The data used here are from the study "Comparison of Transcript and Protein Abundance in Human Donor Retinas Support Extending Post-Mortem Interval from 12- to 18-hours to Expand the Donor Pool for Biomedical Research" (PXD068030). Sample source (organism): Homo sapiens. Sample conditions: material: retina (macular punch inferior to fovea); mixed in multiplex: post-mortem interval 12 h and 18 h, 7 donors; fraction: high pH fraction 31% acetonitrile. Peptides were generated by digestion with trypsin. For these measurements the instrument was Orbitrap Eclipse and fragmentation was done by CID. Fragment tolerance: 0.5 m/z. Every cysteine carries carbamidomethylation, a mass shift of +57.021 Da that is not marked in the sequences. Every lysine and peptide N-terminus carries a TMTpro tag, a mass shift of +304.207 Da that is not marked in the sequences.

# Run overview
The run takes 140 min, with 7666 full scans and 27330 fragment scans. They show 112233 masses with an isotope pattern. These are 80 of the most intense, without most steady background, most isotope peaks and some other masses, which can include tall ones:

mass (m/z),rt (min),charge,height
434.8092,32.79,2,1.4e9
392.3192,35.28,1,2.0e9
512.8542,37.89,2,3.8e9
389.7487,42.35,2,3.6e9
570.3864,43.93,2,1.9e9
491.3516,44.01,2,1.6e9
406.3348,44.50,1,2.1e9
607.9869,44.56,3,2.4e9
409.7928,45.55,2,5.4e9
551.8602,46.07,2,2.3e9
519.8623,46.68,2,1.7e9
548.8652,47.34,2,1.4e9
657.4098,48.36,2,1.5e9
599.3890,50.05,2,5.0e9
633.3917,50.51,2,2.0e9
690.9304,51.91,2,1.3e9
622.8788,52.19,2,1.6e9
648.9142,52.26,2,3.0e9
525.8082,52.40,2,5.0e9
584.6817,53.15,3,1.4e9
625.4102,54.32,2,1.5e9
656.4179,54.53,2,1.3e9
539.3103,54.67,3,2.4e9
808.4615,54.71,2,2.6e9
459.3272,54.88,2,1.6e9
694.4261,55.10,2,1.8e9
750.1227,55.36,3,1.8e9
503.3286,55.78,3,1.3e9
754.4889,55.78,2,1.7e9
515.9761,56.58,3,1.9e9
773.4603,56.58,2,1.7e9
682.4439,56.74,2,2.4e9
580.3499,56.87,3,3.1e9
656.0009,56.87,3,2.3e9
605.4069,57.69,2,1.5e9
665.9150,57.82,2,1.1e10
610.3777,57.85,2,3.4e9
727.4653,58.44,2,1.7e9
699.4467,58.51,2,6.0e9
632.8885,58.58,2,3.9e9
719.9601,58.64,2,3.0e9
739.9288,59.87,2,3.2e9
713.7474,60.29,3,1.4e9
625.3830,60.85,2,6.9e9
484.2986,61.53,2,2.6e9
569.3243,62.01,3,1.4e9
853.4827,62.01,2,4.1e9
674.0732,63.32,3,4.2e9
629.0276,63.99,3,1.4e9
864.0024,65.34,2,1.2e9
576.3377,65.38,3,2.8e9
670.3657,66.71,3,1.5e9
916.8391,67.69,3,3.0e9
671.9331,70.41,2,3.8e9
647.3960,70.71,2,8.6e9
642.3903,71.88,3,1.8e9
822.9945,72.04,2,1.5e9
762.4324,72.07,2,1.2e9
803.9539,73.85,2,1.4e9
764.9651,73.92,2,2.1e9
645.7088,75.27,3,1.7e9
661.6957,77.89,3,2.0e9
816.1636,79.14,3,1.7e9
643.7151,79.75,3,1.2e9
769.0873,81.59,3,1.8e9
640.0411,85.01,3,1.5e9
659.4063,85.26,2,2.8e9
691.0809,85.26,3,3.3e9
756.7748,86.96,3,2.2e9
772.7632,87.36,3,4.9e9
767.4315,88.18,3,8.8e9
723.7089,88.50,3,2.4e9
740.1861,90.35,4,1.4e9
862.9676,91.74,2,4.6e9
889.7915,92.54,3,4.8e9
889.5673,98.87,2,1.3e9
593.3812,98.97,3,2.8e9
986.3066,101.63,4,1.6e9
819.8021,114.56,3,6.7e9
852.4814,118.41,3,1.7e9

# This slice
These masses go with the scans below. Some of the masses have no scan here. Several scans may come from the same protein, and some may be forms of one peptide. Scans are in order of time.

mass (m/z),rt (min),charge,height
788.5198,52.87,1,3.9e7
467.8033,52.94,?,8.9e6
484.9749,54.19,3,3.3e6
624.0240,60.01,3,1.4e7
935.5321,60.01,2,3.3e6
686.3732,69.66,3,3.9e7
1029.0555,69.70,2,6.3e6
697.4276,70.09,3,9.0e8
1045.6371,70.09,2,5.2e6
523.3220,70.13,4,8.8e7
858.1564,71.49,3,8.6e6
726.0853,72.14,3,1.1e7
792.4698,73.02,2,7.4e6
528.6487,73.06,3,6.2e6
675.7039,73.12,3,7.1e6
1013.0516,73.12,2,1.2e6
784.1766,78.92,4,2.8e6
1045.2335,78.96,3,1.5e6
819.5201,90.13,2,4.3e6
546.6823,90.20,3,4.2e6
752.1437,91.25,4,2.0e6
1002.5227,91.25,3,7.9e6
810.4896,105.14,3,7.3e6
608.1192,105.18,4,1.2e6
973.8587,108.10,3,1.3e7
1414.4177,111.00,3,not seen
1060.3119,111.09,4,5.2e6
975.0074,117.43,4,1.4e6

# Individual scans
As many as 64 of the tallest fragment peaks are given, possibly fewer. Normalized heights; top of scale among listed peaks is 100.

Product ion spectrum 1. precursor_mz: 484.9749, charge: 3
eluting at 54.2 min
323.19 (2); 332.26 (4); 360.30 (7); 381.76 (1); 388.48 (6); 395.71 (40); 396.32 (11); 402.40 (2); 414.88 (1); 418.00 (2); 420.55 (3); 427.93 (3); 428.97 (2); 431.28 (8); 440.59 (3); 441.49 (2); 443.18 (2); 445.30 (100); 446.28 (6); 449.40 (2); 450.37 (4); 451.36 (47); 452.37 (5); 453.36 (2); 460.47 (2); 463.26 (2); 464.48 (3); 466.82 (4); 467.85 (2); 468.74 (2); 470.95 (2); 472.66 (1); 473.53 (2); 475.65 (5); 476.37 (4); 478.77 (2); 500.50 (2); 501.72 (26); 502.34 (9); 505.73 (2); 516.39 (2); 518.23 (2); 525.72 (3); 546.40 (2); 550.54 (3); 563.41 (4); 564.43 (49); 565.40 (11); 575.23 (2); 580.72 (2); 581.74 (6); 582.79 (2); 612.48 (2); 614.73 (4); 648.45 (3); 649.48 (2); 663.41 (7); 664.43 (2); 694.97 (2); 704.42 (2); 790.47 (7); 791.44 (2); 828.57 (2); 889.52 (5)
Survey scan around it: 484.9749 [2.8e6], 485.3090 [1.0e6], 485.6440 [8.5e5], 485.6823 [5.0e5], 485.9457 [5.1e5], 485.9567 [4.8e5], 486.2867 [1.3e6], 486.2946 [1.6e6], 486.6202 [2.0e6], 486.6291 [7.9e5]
First choice: LPM[+15.9949]GAVIK, 80% / something unlisted, 20%
Annotation:
  451.36 y1 +K
  564.43 y2 +I
  663.41 y3 +V
  396.32 y5 2+ +GA
  790.47 b5
  395.71 b5 2+
  889.52 b6 +V
  445.30 b6 2+
  501.72 b7 2+ +I
  546.40 y2-H2O
  452.37 y1 isotope
  565.40 y2 isotope
  664.43 y3 isotope
  791.44 b5 isotope

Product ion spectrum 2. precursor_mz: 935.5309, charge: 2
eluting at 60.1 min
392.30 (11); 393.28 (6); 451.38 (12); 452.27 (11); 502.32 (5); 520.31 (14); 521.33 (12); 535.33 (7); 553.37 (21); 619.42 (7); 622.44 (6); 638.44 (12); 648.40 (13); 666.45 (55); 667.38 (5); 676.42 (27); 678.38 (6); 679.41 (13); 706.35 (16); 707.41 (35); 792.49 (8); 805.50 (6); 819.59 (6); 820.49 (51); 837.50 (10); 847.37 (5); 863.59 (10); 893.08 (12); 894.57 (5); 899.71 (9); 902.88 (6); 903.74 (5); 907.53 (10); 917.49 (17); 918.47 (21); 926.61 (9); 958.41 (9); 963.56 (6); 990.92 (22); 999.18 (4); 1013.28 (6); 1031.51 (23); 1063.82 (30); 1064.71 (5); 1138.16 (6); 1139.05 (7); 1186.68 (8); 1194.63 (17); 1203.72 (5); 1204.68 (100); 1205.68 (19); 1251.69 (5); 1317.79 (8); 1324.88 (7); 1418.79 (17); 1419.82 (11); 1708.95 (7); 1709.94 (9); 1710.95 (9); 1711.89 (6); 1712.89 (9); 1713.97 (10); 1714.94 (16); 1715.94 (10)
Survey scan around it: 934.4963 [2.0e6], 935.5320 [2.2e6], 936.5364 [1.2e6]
First choice: FTLPGSGTEGPAK, 99%
Source protein: Protein rogdi homolog (ROGDI, Q9GZN7)
Annotation:
  451.38 y1 +K
  619.42 y3 +PA
  676.42 y4 +G
  805.50 y5 +E
  963.56 y7 +GT
  1204.68 y10 +PGS
  1317.79 y11 +L
  1418.79 y12 +T
  452.27 b1 +F
  553.37 b2 +T
  666.45 b3 +L
  820.49 b5 +PG
  907.53 b6 +S
  1194.63 b9 +GTE
  1251.69 b10 +G
  1186.68 y10-H2O
  535.33 b2-H2O
  648.40 b3-H2O
  638.44 a3
  792.49 a5
  926.61 prec-H2O 2+
  667.38 b3 isotope
  1205.68 y10 isotope

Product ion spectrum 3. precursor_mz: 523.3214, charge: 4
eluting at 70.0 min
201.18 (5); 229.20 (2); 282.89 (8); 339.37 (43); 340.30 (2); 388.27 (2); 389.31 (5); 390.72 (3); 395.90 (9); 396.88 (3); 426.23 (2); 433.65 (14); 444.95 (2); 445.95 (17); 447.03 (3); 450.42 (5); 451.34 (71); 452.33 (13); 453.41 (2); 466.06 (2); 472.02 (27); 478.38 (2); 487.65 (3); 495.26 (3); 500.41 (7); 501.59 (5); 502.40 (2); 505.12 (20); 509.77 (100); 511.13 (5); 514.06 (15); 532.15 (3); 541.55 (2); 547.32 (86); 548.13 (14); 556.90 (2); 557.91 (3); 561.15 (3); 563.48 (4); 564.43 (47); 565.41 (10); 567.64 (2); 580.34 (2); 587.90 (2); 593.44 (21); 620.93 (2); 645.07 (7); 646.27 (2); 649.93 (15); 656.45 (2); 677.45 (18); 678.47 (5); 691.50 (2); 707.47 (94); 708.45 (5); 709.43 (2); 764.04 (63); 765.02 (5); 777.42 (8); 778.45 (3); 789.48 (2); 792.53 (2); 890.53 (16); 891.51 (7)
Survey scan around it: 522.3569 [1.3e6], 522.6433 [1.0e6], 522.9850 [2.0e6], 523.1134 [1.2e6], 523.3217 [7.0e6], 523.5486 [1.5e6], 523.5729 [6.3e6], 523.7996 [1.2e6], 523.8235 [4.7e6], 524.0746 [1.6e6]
First choice: DKDFAIDIIK, 85% / MQGILDPRPTIIK, 10%
Annotation, assuming the first:
  451.34 y1 +K
  564.43 y2 +I
  282.89 y2 2+
  677.45 y3 +I
  339.37 y3 2+
  593.44 b5 2+
  649.93 b6 2+ +I
  707.47 b7 2+ +D
  764.04 b8 2+ +I
  452.33 y1 isotope
  565.41 y2 isotope
  678.47 y3 isotope

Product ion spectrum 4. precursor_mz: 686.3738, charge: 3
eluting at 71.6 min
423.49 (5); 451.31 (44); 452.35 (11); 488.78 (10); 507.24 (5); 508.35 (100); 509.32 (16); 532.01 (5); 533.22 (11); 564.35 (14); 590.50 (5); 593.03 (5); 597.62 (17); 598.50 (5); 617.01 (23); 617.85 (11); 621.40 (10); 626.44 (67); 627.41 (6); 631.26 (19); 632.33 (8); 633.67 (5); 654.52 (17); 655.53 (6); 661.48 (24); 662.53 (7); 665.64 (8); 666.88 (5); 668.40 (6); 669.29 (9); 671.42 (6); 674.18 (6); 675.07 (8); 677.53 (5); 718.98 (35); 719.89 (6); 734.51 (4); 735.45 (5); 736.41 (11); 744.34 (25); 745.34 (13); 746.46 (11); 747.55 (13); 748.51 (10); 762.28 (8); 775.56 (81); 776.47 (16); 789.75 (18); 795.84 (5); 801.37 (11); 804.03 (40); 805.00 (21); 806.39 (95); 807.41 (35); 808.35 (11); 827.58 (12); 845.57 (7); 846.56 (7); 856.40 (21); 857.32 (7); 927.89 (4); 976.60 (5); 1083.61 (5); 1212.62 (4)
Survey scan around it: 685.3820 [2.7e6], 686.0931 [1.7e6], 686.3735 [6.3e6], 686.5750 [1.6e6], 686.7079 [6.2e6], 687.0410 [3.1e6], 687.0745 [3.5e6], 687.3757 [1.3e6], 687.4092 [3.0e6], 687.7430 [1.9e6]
First choice: PMCIPPSYADLGK, 99%
Source protein: Non-selective voltage-gated ion channel VDAC2 (VDAC2, P45880)
Annotation:
  451.31 y1 +K
  508.35 y2 +G
  621.40 y3 +L
  736.41 y4 +D
  626.44 y9 2+
  533.22 b2 +PM
  806.39 b4 +CI
  661.48 b9 2+
  718.98 b10 2+ +D
  775.56 b11 2+ +L
  804.03 b12 2+ +G
  617.01 b8-H2O 2+
  452.35 y1 isotope
  509.32 y2 isotope

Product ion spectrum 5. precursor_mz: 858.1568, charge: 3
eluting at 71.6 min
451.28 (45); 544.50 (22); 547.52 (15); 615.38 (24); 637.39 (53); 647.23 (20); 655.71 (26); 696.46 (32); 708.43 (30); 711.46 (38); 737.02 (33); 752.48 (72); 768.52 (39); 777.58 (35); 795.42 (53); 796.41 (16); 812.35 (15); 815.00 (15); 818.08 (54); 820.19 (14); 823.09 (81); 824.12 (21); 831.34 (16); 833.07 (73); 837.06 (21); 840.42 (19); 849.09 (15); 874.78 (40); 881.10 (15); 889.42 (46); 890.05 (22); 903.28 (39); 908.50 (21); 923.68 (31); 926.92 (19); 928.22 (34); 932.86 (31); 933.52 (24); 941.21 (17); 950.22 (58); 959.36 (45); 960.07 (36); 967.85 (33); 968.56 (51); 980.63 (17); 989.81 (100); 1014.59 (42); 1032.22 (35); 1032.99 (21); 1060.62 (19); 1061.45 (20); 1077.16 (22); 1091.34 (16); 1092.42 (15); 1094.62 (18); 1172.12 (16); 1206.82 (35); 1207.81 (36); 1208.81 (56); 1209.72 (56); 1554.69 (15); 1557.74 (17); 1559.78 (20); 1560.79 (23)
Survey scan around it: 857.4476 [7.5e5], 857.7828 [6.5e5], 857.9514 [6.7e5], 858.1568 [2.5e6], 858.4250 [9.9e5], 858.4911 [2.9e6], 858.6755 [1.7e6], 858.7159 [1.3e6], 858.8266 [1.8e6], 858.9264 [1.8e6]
First choice: DKLEQAQNELSAWK, 99%
Source protein: Pre-mRNA-splicing regulator WTAP (WTAP, Q15007)
Annotation:
  451.28 y1 +K
  637.39 y2 +W
  708.43 y3 +A
  795.42 y4 +S
  908.50 y5 +L
  1077.16 y13 2+
  1094.62 b4
  647.23 b6 2+ +QA
  711.46 b7 2+ +Q
  768.52 b8 2+ +N
  833.07 b9 2+ +E
  889.42 b10 2+ +L
  932.86 b11 2+ +S
  968.56 b12 2+ +A
  1061.45 b13 2+ +W
  796.41 y4 isotope

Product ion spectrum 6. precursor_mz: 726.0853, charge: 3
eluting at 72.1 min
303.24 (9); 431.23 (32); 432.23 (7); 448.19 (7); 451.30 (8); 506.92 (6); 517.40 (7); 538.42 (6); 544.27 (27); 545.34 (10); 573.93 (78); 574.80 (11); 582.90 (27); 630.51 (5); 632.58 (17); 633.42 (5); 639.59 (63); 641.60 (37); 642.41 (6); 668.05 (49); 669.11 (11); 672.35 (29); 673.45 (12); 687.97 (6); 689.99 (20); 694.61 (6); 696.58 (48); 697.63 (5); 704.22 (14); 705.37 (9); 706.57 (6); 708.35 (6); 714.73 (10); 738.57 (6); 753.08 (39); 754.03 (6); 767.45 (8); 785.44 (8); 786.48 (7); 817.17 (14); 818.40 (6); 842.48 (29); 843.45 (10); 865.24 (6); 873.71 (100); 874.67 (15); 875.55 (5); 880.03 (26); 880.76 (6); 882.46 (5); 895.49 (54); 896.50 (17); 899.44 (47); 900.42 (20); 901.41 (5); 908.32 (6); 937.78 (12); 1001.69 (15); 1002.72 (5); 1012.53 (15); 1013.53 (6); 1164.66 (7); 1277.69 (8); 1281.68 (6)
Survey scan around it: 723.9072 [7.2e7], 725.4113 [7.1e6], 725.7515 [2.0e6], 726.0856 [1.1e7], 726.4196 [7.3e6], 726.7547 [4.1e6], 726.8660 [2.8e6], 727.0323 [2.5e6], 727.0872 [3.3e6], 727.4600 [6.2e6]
First choice: VISYQPTALGGLQLQQR, 99%
Source protein: Tenascin-R (TNR, Q92752)
Annotation:
  303.24 y2 +QR
  431.23 y3 +Q
  544.27 y4 +L
  672.35 y5 +Q
  785.44 y6 +L
  842.48 y7 +G
  899.44 y8 +G
  1012.53 y9 +L
  506.92 y9 2+
  1281.68 y12 +PTA
  641.60 y12 2+
  517.40 b2 +VI
  895.49 b5 +SYQ
  1164.66 b8 +PTA
  582.90 b8 2+
  1277.69 b9 +L
  639.59 b9 2+
  668.05 b10 2+ +G
  696.58 b11 2+ +G
  753.08 b12 2+ +L
  817.17 b13 2+ +Q
  873.71 b14 2+ +L
  937.78 b15 2+ +Q
  1001.69 b16 2+ +Q
  882.46 y8-NH3
  632.58 y12-H2O 2+
  573.93 b8-H2O 2+
  630.51 b9-H2O 2+
  432.23 y3 isotope
  545.34 y4 isotope
  673.45 y5 isotope
  843.45 y7 isotope
  896.50 b5 isotope
  900.42 y8 isotope
  1013.53 y9 isotope

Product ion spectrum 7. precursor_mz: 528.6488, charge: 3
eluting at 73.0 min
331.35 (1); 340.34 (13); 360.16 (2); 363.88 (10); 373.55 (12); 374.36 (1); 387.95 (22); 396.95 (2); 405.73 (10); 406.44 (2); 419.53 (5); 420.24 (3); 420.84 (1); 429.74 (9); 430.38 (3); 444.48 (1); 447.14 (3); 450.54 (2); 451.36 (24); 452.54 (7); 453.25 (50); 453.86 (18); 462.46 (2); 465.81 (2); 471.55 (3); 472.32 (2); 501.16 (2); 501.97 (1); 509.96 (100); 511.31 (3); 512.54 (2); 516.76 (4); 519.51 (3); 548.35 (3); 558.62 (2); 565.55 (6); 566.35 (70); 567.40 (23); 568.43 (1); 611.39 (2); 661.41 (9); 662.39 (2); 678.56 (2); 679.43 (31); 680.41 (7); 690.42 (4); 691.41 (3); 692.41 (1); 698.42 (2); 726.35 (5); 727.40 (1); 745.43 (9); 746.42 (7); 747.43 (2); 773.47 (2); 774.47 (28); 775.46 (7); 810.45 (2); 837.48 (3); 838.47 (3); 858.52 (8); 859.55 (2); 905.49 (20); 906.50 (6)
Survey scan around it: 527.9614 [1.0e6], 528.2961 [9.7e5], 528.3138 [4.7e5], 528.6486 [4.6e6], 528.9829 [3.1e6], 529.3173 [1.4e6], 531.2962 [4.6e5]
First choice: LENLMLDK, 99%
Source protein: RAC-alpha serine/threonine-protein kinase (AKT1, P31749) (or a close relative)
Annotation:
  451.36 y1 +K
  566.35 y2 +D
  679.43 y3 +L
  340.34 y3 2+
  810.45 y4 +M
  405.73 y4 2+
  661.41 b3 +LEN
  774.47 b4 +L
  387.95 b4 2+
  905.49 b5 +M
  453.25 b5 2+
  509.96 b6 2+ +L
  548.35 y2-H2O
  452.54 y1 isotope
  662.39 b3 isotope
  680.41 y3 isotope
  775.46 b4 isotope

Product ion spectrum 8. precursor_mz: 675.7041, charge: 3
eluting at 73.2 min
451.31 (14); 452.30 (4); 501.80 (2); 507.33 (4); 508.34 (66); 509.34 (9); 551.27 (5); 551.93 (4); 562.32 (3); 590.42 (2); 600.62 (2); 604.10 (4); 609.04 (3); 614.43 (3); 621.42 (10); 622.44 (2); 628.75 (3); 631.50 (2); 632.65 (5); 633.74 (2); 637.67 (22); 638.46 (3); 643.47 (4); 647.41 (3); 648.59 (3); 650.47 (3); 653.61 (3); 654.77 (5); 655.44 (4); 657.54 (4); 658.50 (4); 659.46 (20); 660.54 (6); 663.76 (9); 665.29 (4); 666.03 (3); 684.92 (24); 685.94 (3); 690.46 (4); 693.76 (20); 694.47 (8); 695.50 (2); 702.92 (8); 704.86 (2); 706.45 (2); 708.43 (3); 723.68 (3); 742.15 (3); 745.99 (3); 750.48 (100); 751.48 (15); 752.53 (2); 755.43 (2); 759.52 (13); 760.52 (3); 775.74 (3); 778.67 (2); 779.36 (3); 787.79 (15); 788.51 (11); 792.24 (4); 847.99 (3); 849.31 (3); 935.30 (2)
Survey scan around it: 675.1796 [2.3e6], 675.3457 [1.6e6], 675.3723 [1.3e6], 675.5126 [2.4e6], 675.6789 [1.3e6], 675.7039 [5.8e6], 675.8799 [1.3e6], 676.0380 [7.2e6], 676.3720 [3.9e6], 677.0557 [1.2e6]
First choice: AYGVCFVDTSLGK, 90%
Source protein: DNA mismatch repair protein Msh6 (MSH6, P52701)
Annotation:
  451.31 y1 +K
  508.34 y2 +G
  621.42 y3 +L
  708.43 y4 +S
  659.46 b9 2+
  759.52 b11 2+ +SL
  787.79 b12 2+ +G
  693.76 b10-H2O 2+
  750.48 b11-H2O 2+
  452.30 y1 isotope
  509.34 y2 isotope
  622.44 y3 isotope

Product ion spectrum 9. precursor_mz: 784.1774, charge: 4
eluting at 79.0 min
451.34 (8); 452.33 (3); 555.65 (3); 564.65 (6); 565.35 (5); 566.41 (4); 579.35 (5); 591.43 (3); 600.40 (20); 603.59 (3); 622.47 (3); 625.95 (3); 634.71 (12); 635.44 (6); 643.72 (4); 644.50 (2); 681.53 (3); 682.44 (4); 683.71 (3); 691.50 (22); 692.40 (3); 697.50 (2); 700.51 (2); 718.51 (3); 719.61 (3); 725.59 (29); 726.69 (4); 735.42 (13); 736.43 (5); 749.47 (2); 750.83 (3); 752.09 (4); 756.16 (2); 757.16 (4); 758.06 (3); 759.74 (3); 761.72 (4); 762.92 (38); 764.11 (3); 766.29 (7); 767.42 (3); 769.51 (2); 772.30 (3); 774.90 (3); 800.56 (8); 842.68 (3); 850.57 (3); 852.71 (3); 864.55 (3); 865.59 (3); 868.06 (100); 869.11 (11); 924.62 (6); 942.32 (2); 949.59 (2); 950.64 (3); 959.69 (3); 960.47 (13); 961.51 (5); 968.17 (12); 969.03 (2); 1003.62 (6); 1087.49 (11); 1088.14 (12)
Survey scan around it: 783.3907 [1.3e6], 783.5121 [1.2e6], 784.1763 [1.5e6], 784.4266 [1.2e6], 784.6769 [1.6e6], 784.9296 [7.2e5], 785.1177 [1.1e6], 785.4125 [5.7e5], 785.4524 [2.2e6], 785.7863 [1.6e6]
First choice: SLETPQPAASLPDNTMVTHLFQK, 99%
Source protein: Serine/threonine-protein phosphatase 6 regulatory subunit 2 (PPP6R2, O75170)
Annotation:
  451.34 y1 +K
  579.35 y2 +Q
  868.06 y12 2+
  968.17 y14 2+ +SL
  1087.49 y17 2+ +PAA
  725.59 y17 3+
  735.42 b4
  960.47 b6 +PQ
  600.40 b9 2+ +PAA
  691.50 b11-H2O 2+
  736.43 b4 isotope
  961.51 b6 isotope

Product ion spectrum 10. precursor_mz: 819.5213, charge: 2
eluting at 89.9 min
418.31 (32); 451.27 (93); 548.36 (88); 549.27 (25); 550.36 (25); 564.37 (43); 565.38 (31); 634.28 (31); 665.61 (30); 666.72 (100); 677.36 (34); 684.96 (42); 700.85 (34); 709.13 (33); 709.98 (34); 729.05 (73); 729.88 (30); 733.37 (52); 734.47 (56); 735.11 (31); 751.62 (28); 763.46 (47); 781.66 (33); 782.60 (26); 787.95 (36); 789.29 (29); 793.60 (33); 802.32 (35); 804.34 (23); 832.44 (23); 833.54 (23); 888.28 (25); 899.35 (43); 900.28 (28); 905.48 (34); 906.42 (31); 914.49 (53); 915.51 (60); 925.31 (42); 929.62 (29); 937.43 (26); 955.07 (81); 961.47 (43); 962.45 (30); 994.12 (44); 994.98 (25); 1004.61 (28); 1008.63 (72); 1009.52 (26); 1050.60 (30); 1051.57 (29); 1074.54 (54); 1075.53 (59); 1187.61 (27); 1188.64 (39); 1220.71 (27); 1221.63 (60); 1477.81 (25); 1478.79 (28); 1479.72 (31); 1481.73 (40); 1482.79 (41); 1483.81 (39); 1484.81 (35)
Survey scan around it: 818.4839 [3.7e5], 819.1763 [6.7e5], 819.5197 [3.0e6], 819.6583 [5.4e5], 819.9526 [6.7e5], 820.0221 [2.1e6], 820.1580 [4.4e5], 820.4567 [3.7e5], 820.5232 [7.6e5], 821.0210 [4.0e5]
First choice: ISEVVELLK, 99%
Source protein: DNA mismatch repair protein Msh6 (MSH6, P52701)
Annotation:
  451.27 y1 +K
  564.37 y2 +L
  677.36 y3 +L
  905.48 y5 +VE
  1004.61 y6 +V
  1220.71 y8 +SE
  418.31 b1 +I
  634.28 b3 +SE
  733.37 b4 +V
  832.44 b5 +V
  961.47 b6 +E
  1074.54 b7 +L
  1187.61 b8 +L
  962.45 b6 isotope

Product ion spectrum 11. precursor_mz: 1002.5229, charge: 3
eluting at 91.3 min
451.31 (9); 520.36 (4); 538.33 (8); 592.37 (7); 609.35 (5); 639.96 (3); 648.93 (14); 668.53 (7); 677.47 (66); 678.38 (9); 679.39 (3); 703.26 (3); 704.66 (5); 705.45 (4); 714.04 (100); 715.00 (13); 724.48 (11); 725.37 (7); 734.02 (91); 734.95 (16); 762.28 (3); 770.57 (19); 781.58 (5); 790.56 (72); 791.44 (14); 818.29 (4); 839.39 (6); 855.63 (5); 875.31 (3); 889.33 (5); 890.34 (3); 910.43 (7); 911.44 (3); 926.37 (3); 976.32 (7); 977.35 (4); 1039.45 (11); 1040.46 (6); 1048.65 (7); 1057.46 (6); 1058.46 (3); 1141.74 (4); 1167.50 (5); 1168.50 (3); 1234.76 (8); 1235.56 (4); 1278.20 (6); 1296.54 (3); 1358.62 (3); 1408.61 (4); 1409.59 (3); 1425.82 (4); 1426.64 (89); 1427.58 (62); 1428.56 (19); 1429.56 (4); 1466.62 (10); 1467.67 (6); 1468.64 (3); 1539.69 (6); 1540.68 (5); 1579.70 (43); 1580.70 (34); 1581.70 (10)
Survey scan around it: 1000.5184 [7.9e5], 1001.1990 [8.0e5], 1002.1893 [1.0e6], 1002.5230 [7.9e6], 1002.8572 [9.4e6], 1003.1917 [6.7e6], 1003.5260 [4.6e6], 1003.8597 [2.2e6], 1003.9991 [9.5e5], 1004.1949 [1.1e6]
First choice: SSLSCSLQEGLIPGSQFWDASK, 99%
Source protein: DNA mismatch repair protein Msh6 (MSH6, P52701)
Annotation:
  451.31 y1 +K
  538.33 y2 +S
  609.35 y3 +A
  724.48 y4 +D
  910.43 y5 +W
  1057.46 y6 +F
  1426.64 y10
  714.04 y10 2+
  1539.69 y11 +I
  770.57 y11 2+
  855.63 y13 2+ +GL
  839.39 b5
  926.37 b6 +S
  1296.54 b9 +LQE
  648.93 b9 2+
  677.47 b10 2+ +G
  1466.62 b11 +L
  734.02 b11 2+
  1579.70 b12 +I
  790.56 b12 2+
  1048.65 b17 2+
  1141.74 b18 2+ +W
  1234.76 b20 2+ +DA
  1278.20 b21 2+ +S
  1408.61 y10-H2O
  725.37 y4 isotope
  911.44 y5 isotope
  1058.46 y6 isotope
  1427.58 y10 isotope
  1467.67 b11 isotope
  1540.68 y11 isotope
  1580.70 b12 isotope

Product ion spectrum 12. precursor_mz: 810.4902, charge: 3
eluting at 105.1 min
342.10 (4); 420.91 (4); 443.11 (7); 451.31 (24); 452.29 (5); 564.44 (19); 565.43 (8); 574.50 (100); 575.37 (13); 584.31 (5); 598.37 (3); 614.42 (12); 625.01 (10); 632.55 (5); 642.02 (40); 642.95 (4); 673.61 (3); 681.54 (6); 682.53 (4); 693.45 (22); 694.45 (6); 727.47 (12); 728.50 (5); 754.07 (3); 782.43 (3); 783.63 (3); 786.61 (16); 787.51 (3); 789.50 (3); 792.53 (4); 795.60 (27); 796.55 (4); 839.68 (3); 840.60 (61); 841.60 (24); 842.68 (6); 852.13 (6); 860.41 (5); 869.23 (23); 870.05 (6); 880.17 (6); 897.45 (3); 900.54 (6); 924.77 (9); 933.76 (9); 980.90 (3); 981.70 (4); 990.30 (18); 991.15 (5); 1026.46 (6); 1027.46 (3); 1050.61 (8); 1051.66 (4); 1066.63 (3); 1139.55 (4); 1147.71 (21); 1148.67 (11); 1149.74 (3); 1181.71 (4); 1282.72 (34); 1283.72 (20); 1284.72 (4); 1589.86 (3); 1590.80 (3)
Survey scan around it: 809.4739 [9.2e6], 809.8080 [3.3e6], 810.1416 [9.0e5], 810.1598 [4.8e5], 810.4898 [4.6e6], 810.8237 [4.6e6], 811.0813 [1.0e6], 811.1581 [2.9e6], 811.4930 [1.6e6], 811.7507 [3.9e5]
First choice: PVILLPEDTPPFLELK, 99%
Source protein: DNA mismatch repair protein Msh6 (MSH6, P52701)
Annotation:
  451.31 y1 +K
  564.44 y2 +L
  693.45 y3 +E
  1050.61 y6 +PFL
  1147.71 y7 +P
  574.50 y7 2+
  625.01 y8 2+ +T
  1589.86 y11 +PED
  795.60 y11 2+
  852.13 y12 2+ +L
  614.42 b3 +PVI
  727.47 b4 +L
  840.60 b5 +L
  1066.63 b7 +PE
  1181.71 b8 +D
  1282.72 b9 +T
  642.02 b9 2+
  869.23 b13 2+
  933.76 b14 2+ +E
  990.30 b15 2+ +L
  789.50 y4-NH3
  786.61 y11-H2O 2+
  681.54 b10-H2O 2+
  924.77 b14-H2O 2+
  452.29 y1 isotope
  565.43 y2 isotope
  694.45 y3 isotope
  728.50 b4 isotope
  841.60 b5 isotope
  1051.66 y6 isotope
  1148.67 y7 isotope
  1283.72 b9 isotope
  1590.80 y11 isotope

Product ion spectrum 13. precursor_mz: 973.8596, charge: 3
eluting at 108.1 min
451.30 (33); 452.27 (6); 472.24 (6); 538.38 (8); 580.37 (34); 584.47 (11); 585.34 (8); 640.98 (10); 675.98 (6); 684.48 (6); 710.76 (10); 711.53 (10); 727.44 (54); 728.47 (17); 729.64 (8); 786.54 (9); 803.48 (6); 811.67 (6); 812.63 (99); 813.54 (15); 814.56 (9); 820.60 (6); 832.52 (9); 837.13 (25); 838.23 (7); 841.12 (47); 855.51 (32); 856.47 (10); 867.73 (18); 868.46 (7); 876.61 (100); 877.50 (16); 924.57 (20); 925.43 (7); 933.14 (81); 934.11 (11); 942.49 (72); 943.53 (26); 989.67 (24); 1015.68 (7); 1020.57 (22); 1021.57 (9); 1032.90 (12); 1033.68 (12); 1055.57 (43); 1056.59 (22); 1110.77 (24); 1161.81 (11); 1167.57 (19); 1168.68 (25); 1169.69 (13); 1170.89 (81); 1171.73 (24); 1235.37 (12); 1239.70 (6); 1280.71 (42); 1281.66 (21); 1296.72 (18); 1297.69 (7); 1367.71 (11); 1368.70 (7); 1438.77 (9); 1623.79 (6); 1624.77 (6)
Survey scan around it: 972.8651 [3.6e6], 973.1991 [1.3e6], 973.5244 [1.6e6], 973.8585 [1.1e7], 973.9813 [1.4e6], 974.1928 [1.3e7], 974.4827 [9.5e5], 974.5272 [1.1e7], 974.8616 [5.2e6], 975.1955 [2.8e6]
First choice: LTADDEAFLSANAGAILSQFEK, 99%
Source protein: Protein LZIC (LZIC, Q8WZA0)
Annotation:
  451.30 y1 +K
  580.37 y2 +E
  727.44 y3 +F
  855.51 y4 +Q
  942.49 y5 +S
  472.24 y5 2+
  1055.57 y6 +L
  1168.68 y7 +I
  1239.70 y8 +A
  1296.72 y9 +G
  1020.57 b7
  1167.57 b8 +F
  584.47 b8 2+
  1280.71 b9 +L
  640.98 b9 2+
  1438.77 b11 +SA
  1623.79 b13 +NA
  812.63 b13 2+
  841.12 b14 2+ +G
  876.61 b15 2+ +A
  933.14 b16 2+ +I
  989.67 b17 2+ +L
  1032.90 b18 2+ +S
  1170.89 b20 2+ +QF
  1235.37 b21 2+ +E
  811.67 y13-H2O 2+
  710.76 b11-H2O 2+
  1161.81 b20-H2O 2+
  1367.71 b10 or y10
  452.27 y1 isotope
  728.47 y3 isotope
  856.47 y4 isotope
  943.53 y5 isotope
  1021.57 b7 isotope
  1056.59 y6 isotope
  1169.69 y7 isotope
  1281.66 b9 isotope
  1297.69 y9 isotope
  1624.77 b13 isotope

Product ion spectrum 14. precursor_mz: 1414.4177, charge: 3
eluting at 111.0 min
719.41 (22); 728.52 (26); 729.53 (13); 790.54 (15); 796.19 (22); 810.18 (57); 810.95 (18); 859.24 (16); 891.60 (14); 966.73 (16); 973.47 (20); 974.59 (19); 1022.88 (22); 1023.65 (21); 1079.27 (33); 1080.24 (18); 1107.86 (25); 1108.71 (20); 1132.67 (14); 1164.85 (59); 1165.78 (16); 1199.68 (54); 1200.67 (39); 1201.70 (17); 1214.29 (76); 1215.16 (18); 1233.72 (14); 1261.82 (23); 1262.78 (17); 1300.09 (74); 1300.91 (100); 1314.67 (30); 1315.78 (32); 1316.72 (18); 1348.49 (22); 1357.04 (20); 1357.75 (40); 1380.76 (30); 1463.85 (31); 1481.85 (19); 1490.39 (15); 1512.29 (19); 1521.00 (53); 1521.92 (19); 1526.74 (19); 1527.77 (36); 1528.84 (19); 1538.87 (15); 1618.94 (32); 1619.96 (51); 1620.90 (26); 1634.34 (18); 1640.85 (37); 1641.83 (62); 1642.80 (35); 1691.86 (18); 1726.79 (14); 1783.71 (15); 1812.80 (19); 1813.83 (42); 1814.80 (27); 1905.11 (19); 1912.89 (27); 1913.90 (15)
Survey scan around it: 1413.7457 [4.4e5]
First choice: STLLATIQEHGYPTIN[+0.9840]LGIVGDNPDDLLNALNEGISR via the M+2 peak, 45% / STLLATIQEHGYPTINLGIVGDNPDDLLNALNEGISR via the M+3 peak, 35% / STLLATIQEHGYPTINLGIVGDN[+0.9840]PDDLLNALNEGISR via the M+2 peak, 5% / something unlisted, 15%
Source protein: Gephyrin (GPHN, Q9NQX3)
Annotation, assuming the first:
  973.47 y9
  1199.68 y11 +LL
  1314.67 y12 +D
  1526.74 y14 +PD
  1640.85 y15 +N
  1812.80 y17 +GD
  1079.27 y30 3+
  719.41 b4
  790.54 b5 +A
  891.60 b6 +T
  1132.67 b8 +IQ
  1261.82 b9 +E
  728.52 b11 2+ +HG
  1618.94 b12 +Y
  810.18 b12 2+
  1164.85 b19 2+
  1214.29 b20 2+ +V
  1300.09 b22 2+ +GD
  1357.04 b23 2+ +N
  1521.00 b26 2+ +PDD
  1634.34 b28 2+ +LL
  1726.79 b30 2+ +NA
  1380.76 b10-H2O
  1348.49 b23-H2O 2+
  1233.72 b21-H2O 2+ or a9
  1200.67 y11 isotope

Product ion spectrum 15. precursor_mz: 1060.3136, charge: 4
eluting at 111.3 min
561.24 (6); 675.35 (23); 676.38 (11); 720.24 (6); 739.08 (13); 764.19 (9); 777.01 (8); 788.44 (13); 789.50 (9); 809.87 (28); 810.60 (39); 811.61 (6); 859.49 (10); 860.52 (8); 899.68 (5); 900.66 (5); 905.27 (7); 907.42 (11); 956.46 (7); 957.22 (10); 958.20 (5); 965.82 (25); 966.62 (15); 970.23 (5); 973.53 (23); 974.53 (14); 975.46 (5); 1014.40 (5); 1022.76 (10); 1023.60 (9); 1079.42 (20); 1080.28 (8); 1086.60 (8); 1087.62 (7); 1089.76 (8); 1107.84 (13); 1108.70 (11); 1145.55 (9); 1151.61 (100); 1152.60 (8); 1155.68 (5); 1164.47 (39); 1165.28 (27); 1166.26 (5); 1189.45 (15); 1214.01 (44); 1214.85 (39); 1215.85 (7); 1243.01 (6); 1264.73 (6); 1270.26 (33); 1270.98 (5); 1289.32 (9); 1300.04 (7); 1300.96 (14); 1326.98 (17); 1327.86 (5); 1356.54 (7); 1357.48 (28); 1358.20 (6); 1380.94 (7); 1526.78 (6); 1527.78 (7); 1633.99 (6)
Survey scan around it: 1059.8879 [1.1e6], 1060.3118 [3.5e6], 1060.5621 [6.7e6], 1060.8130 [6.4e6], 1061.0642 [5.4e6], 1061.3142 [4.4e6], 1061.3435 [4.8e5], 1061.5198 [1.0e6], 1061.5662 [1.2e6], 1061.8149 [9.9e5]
First choice: STLLATIQEHGYPTINLGIVGDNPDDLLNALNEGISR, 90%
Source protein: Gephyrin (GPHN, Q9NQX3)
Annotation:
  561.24 y5
  675.35 y6 +N
  788.44 y7 +L
  859.49 y8 +A
  973.53 y9 +N
  1086.60 y10 +L
  1526.78 y14
  764.19 y14 2+
  809.87 b12 2+
  965.82 b15 2+ +PTI
  1022.76 b16 2+ +N
  1107.84 b18 2+ +LG
  1164.47 b19 2+ +I
  1214.01 b20 2+ +V
  1300.04 b22 2+ +GD
  1380.94 b10-H2O
  676.38 y6 isotope
  789.50 y7 isotope
  974.53 y9 isotope
  1527.78 y14 isotope

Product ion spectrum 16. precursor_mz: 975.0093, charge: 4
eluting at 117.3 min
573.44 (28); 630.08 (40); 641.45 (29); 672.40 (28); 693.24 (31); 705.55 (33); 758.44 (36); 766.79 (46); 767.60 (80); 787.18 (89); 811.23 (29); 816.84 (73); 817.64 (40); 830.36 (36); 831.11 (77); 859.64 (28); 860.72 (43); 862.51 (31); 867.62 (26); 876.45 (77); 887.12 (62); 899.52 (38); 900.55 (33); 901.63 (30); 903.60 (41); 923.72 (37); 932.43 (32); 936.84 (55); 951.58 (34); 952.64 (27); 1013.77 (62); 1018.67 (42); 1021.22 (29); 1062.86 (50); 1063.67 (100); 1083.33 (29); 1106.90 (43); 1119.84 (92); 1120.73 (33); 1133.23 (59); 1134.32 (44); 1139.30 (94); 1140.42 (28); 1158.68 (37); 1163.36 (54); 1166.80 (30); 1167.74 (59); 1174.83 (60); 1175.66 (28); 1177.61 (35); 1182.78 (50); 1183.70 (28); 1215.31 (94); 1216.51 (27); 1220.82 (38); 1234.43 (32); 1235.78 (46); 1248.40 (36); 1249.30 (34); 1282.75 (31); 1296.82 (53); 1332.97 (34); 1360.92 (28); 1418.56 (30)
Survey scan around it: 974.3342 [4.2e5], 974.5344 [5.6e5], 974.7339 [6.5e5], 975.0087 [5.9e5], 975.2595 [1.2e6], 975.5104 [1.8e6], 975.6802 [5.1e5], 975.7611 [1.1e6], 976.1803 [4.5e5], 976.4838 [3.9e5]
Relative to scan 6, the neutral mass is about 1720.77 Da heavier. Shared peaks include scan 6's y5, y8 and y12 2+.
First choice: SIELEWDGPMAVTEYVISYQPTALGGLQLQQR, 90%
Source protein: Tenascin-R (TNR, Q92752)
Annotation:
  672.40 y5
  899.52 y8 +GGL
  641.45 y12 2+
  887.12 y16 2+
  936.84 y17 2+ +V
  1133.23 y20 2+ +TEY
  1182.78 y21 2+ +V
  1360.92 y25 2+
  1418.56 y26 2+ +D
  876.45 b5
  1177.61 b7 +WD
  867.62 b13 2+
  1119.84 b17 2+
  1163.36 b18 2+ +S

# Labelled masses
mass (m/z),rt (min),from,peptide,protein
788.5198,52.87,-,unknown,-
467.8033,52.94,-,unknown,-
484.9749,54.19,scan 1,LPM[+15.9949]GAVIK (uncertain),-
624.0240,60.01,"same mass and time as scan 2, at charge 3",FTLPGSGTEGPAK,ROGDI
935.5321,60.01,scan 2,FTLPGSGTEGPAK,ROGDI
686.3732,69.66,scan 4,PMCIPPSYADLGK,VDAC2
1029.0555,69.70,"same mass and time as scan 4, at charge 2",PMCIPPSYADLGK,VDAC2
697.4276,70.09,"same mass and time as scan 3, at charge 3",DKDFAIDIIK,-
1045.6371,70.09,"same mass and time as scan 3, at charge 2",DKDFAIDIIK,-
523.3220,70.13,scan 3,DKDFAIDIIK,-
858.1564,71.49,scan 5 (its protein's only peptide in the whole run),DKLEQAQNELSAWK,WTAP (rests on one peptide)
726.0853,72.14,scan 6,VISYQPTALGGLQLQQR,TNR
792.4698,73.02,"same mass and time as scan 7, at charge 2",LENLMLDK,AKT1 (or a close relative)
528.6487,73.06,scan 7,LENLMLDK,AKT1 (or a close relative)
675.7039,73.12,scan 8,AYGVCFVDTSLGK,MSH6
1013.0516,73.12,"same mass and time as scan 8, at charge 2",AYGVCFVDTSLGK,MSH6
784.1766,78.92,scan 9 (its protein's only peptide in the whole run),SLETPQPAASLPDNTMVTHLFQK,PPP6R2 (rests on one peptide)
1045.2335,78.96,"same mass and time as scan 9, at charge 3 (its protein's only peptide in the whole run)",SLETPQPAASLPDNTMVTHLFQK,PPP6R2 (rests on one peptide)
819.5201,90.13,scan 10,ISEVVELLK,MSH6
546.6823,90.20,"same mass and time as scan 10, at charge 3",ISEVVELLK,MSH6
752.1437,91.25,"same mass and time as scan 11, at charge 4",SSLSCSLQEGLIPGSQFWDASK,MSH6
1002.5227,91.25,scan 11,SSLSCSLQEGLIPGSQFWDASK,MSH6
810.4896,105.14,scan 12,PVILLPEDTPPFLELK,MSH6
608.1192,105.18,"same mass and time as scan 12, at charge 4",PVILLPEDTPPFLELK,MSH6
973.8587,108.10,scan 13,LTADDEAFLSANAGAILSQFEK,LZIC
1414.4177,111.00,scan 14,STLLATIQEHGYPTIN[+0.9840]LGIVGDNPDDLLNALNEGISR via the M+2 peak (uncertain),GPHN
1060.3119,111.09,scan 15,STLLATIQEHGYPTINLGIVGDNPDDLLNALNEGISR,GPHN
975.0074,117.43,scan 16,SIELEWDGPMAVTEYVISYQPTALGGLQLQQR,TNR

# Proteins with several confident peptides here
- Scans 6 and 16: 2 peptides of Tenascin-R (TNR, Q92752). These scans cover residues 341-372 of its 1358 residues.
- Scans 8, 10, 11 and 12: 4 peptides of DNA mismatch repair protein Msh6 (MSH6, P52701). These scans cover residues 555-567, 611-632, 805-813 and 1077-1092 of its 1360 residues.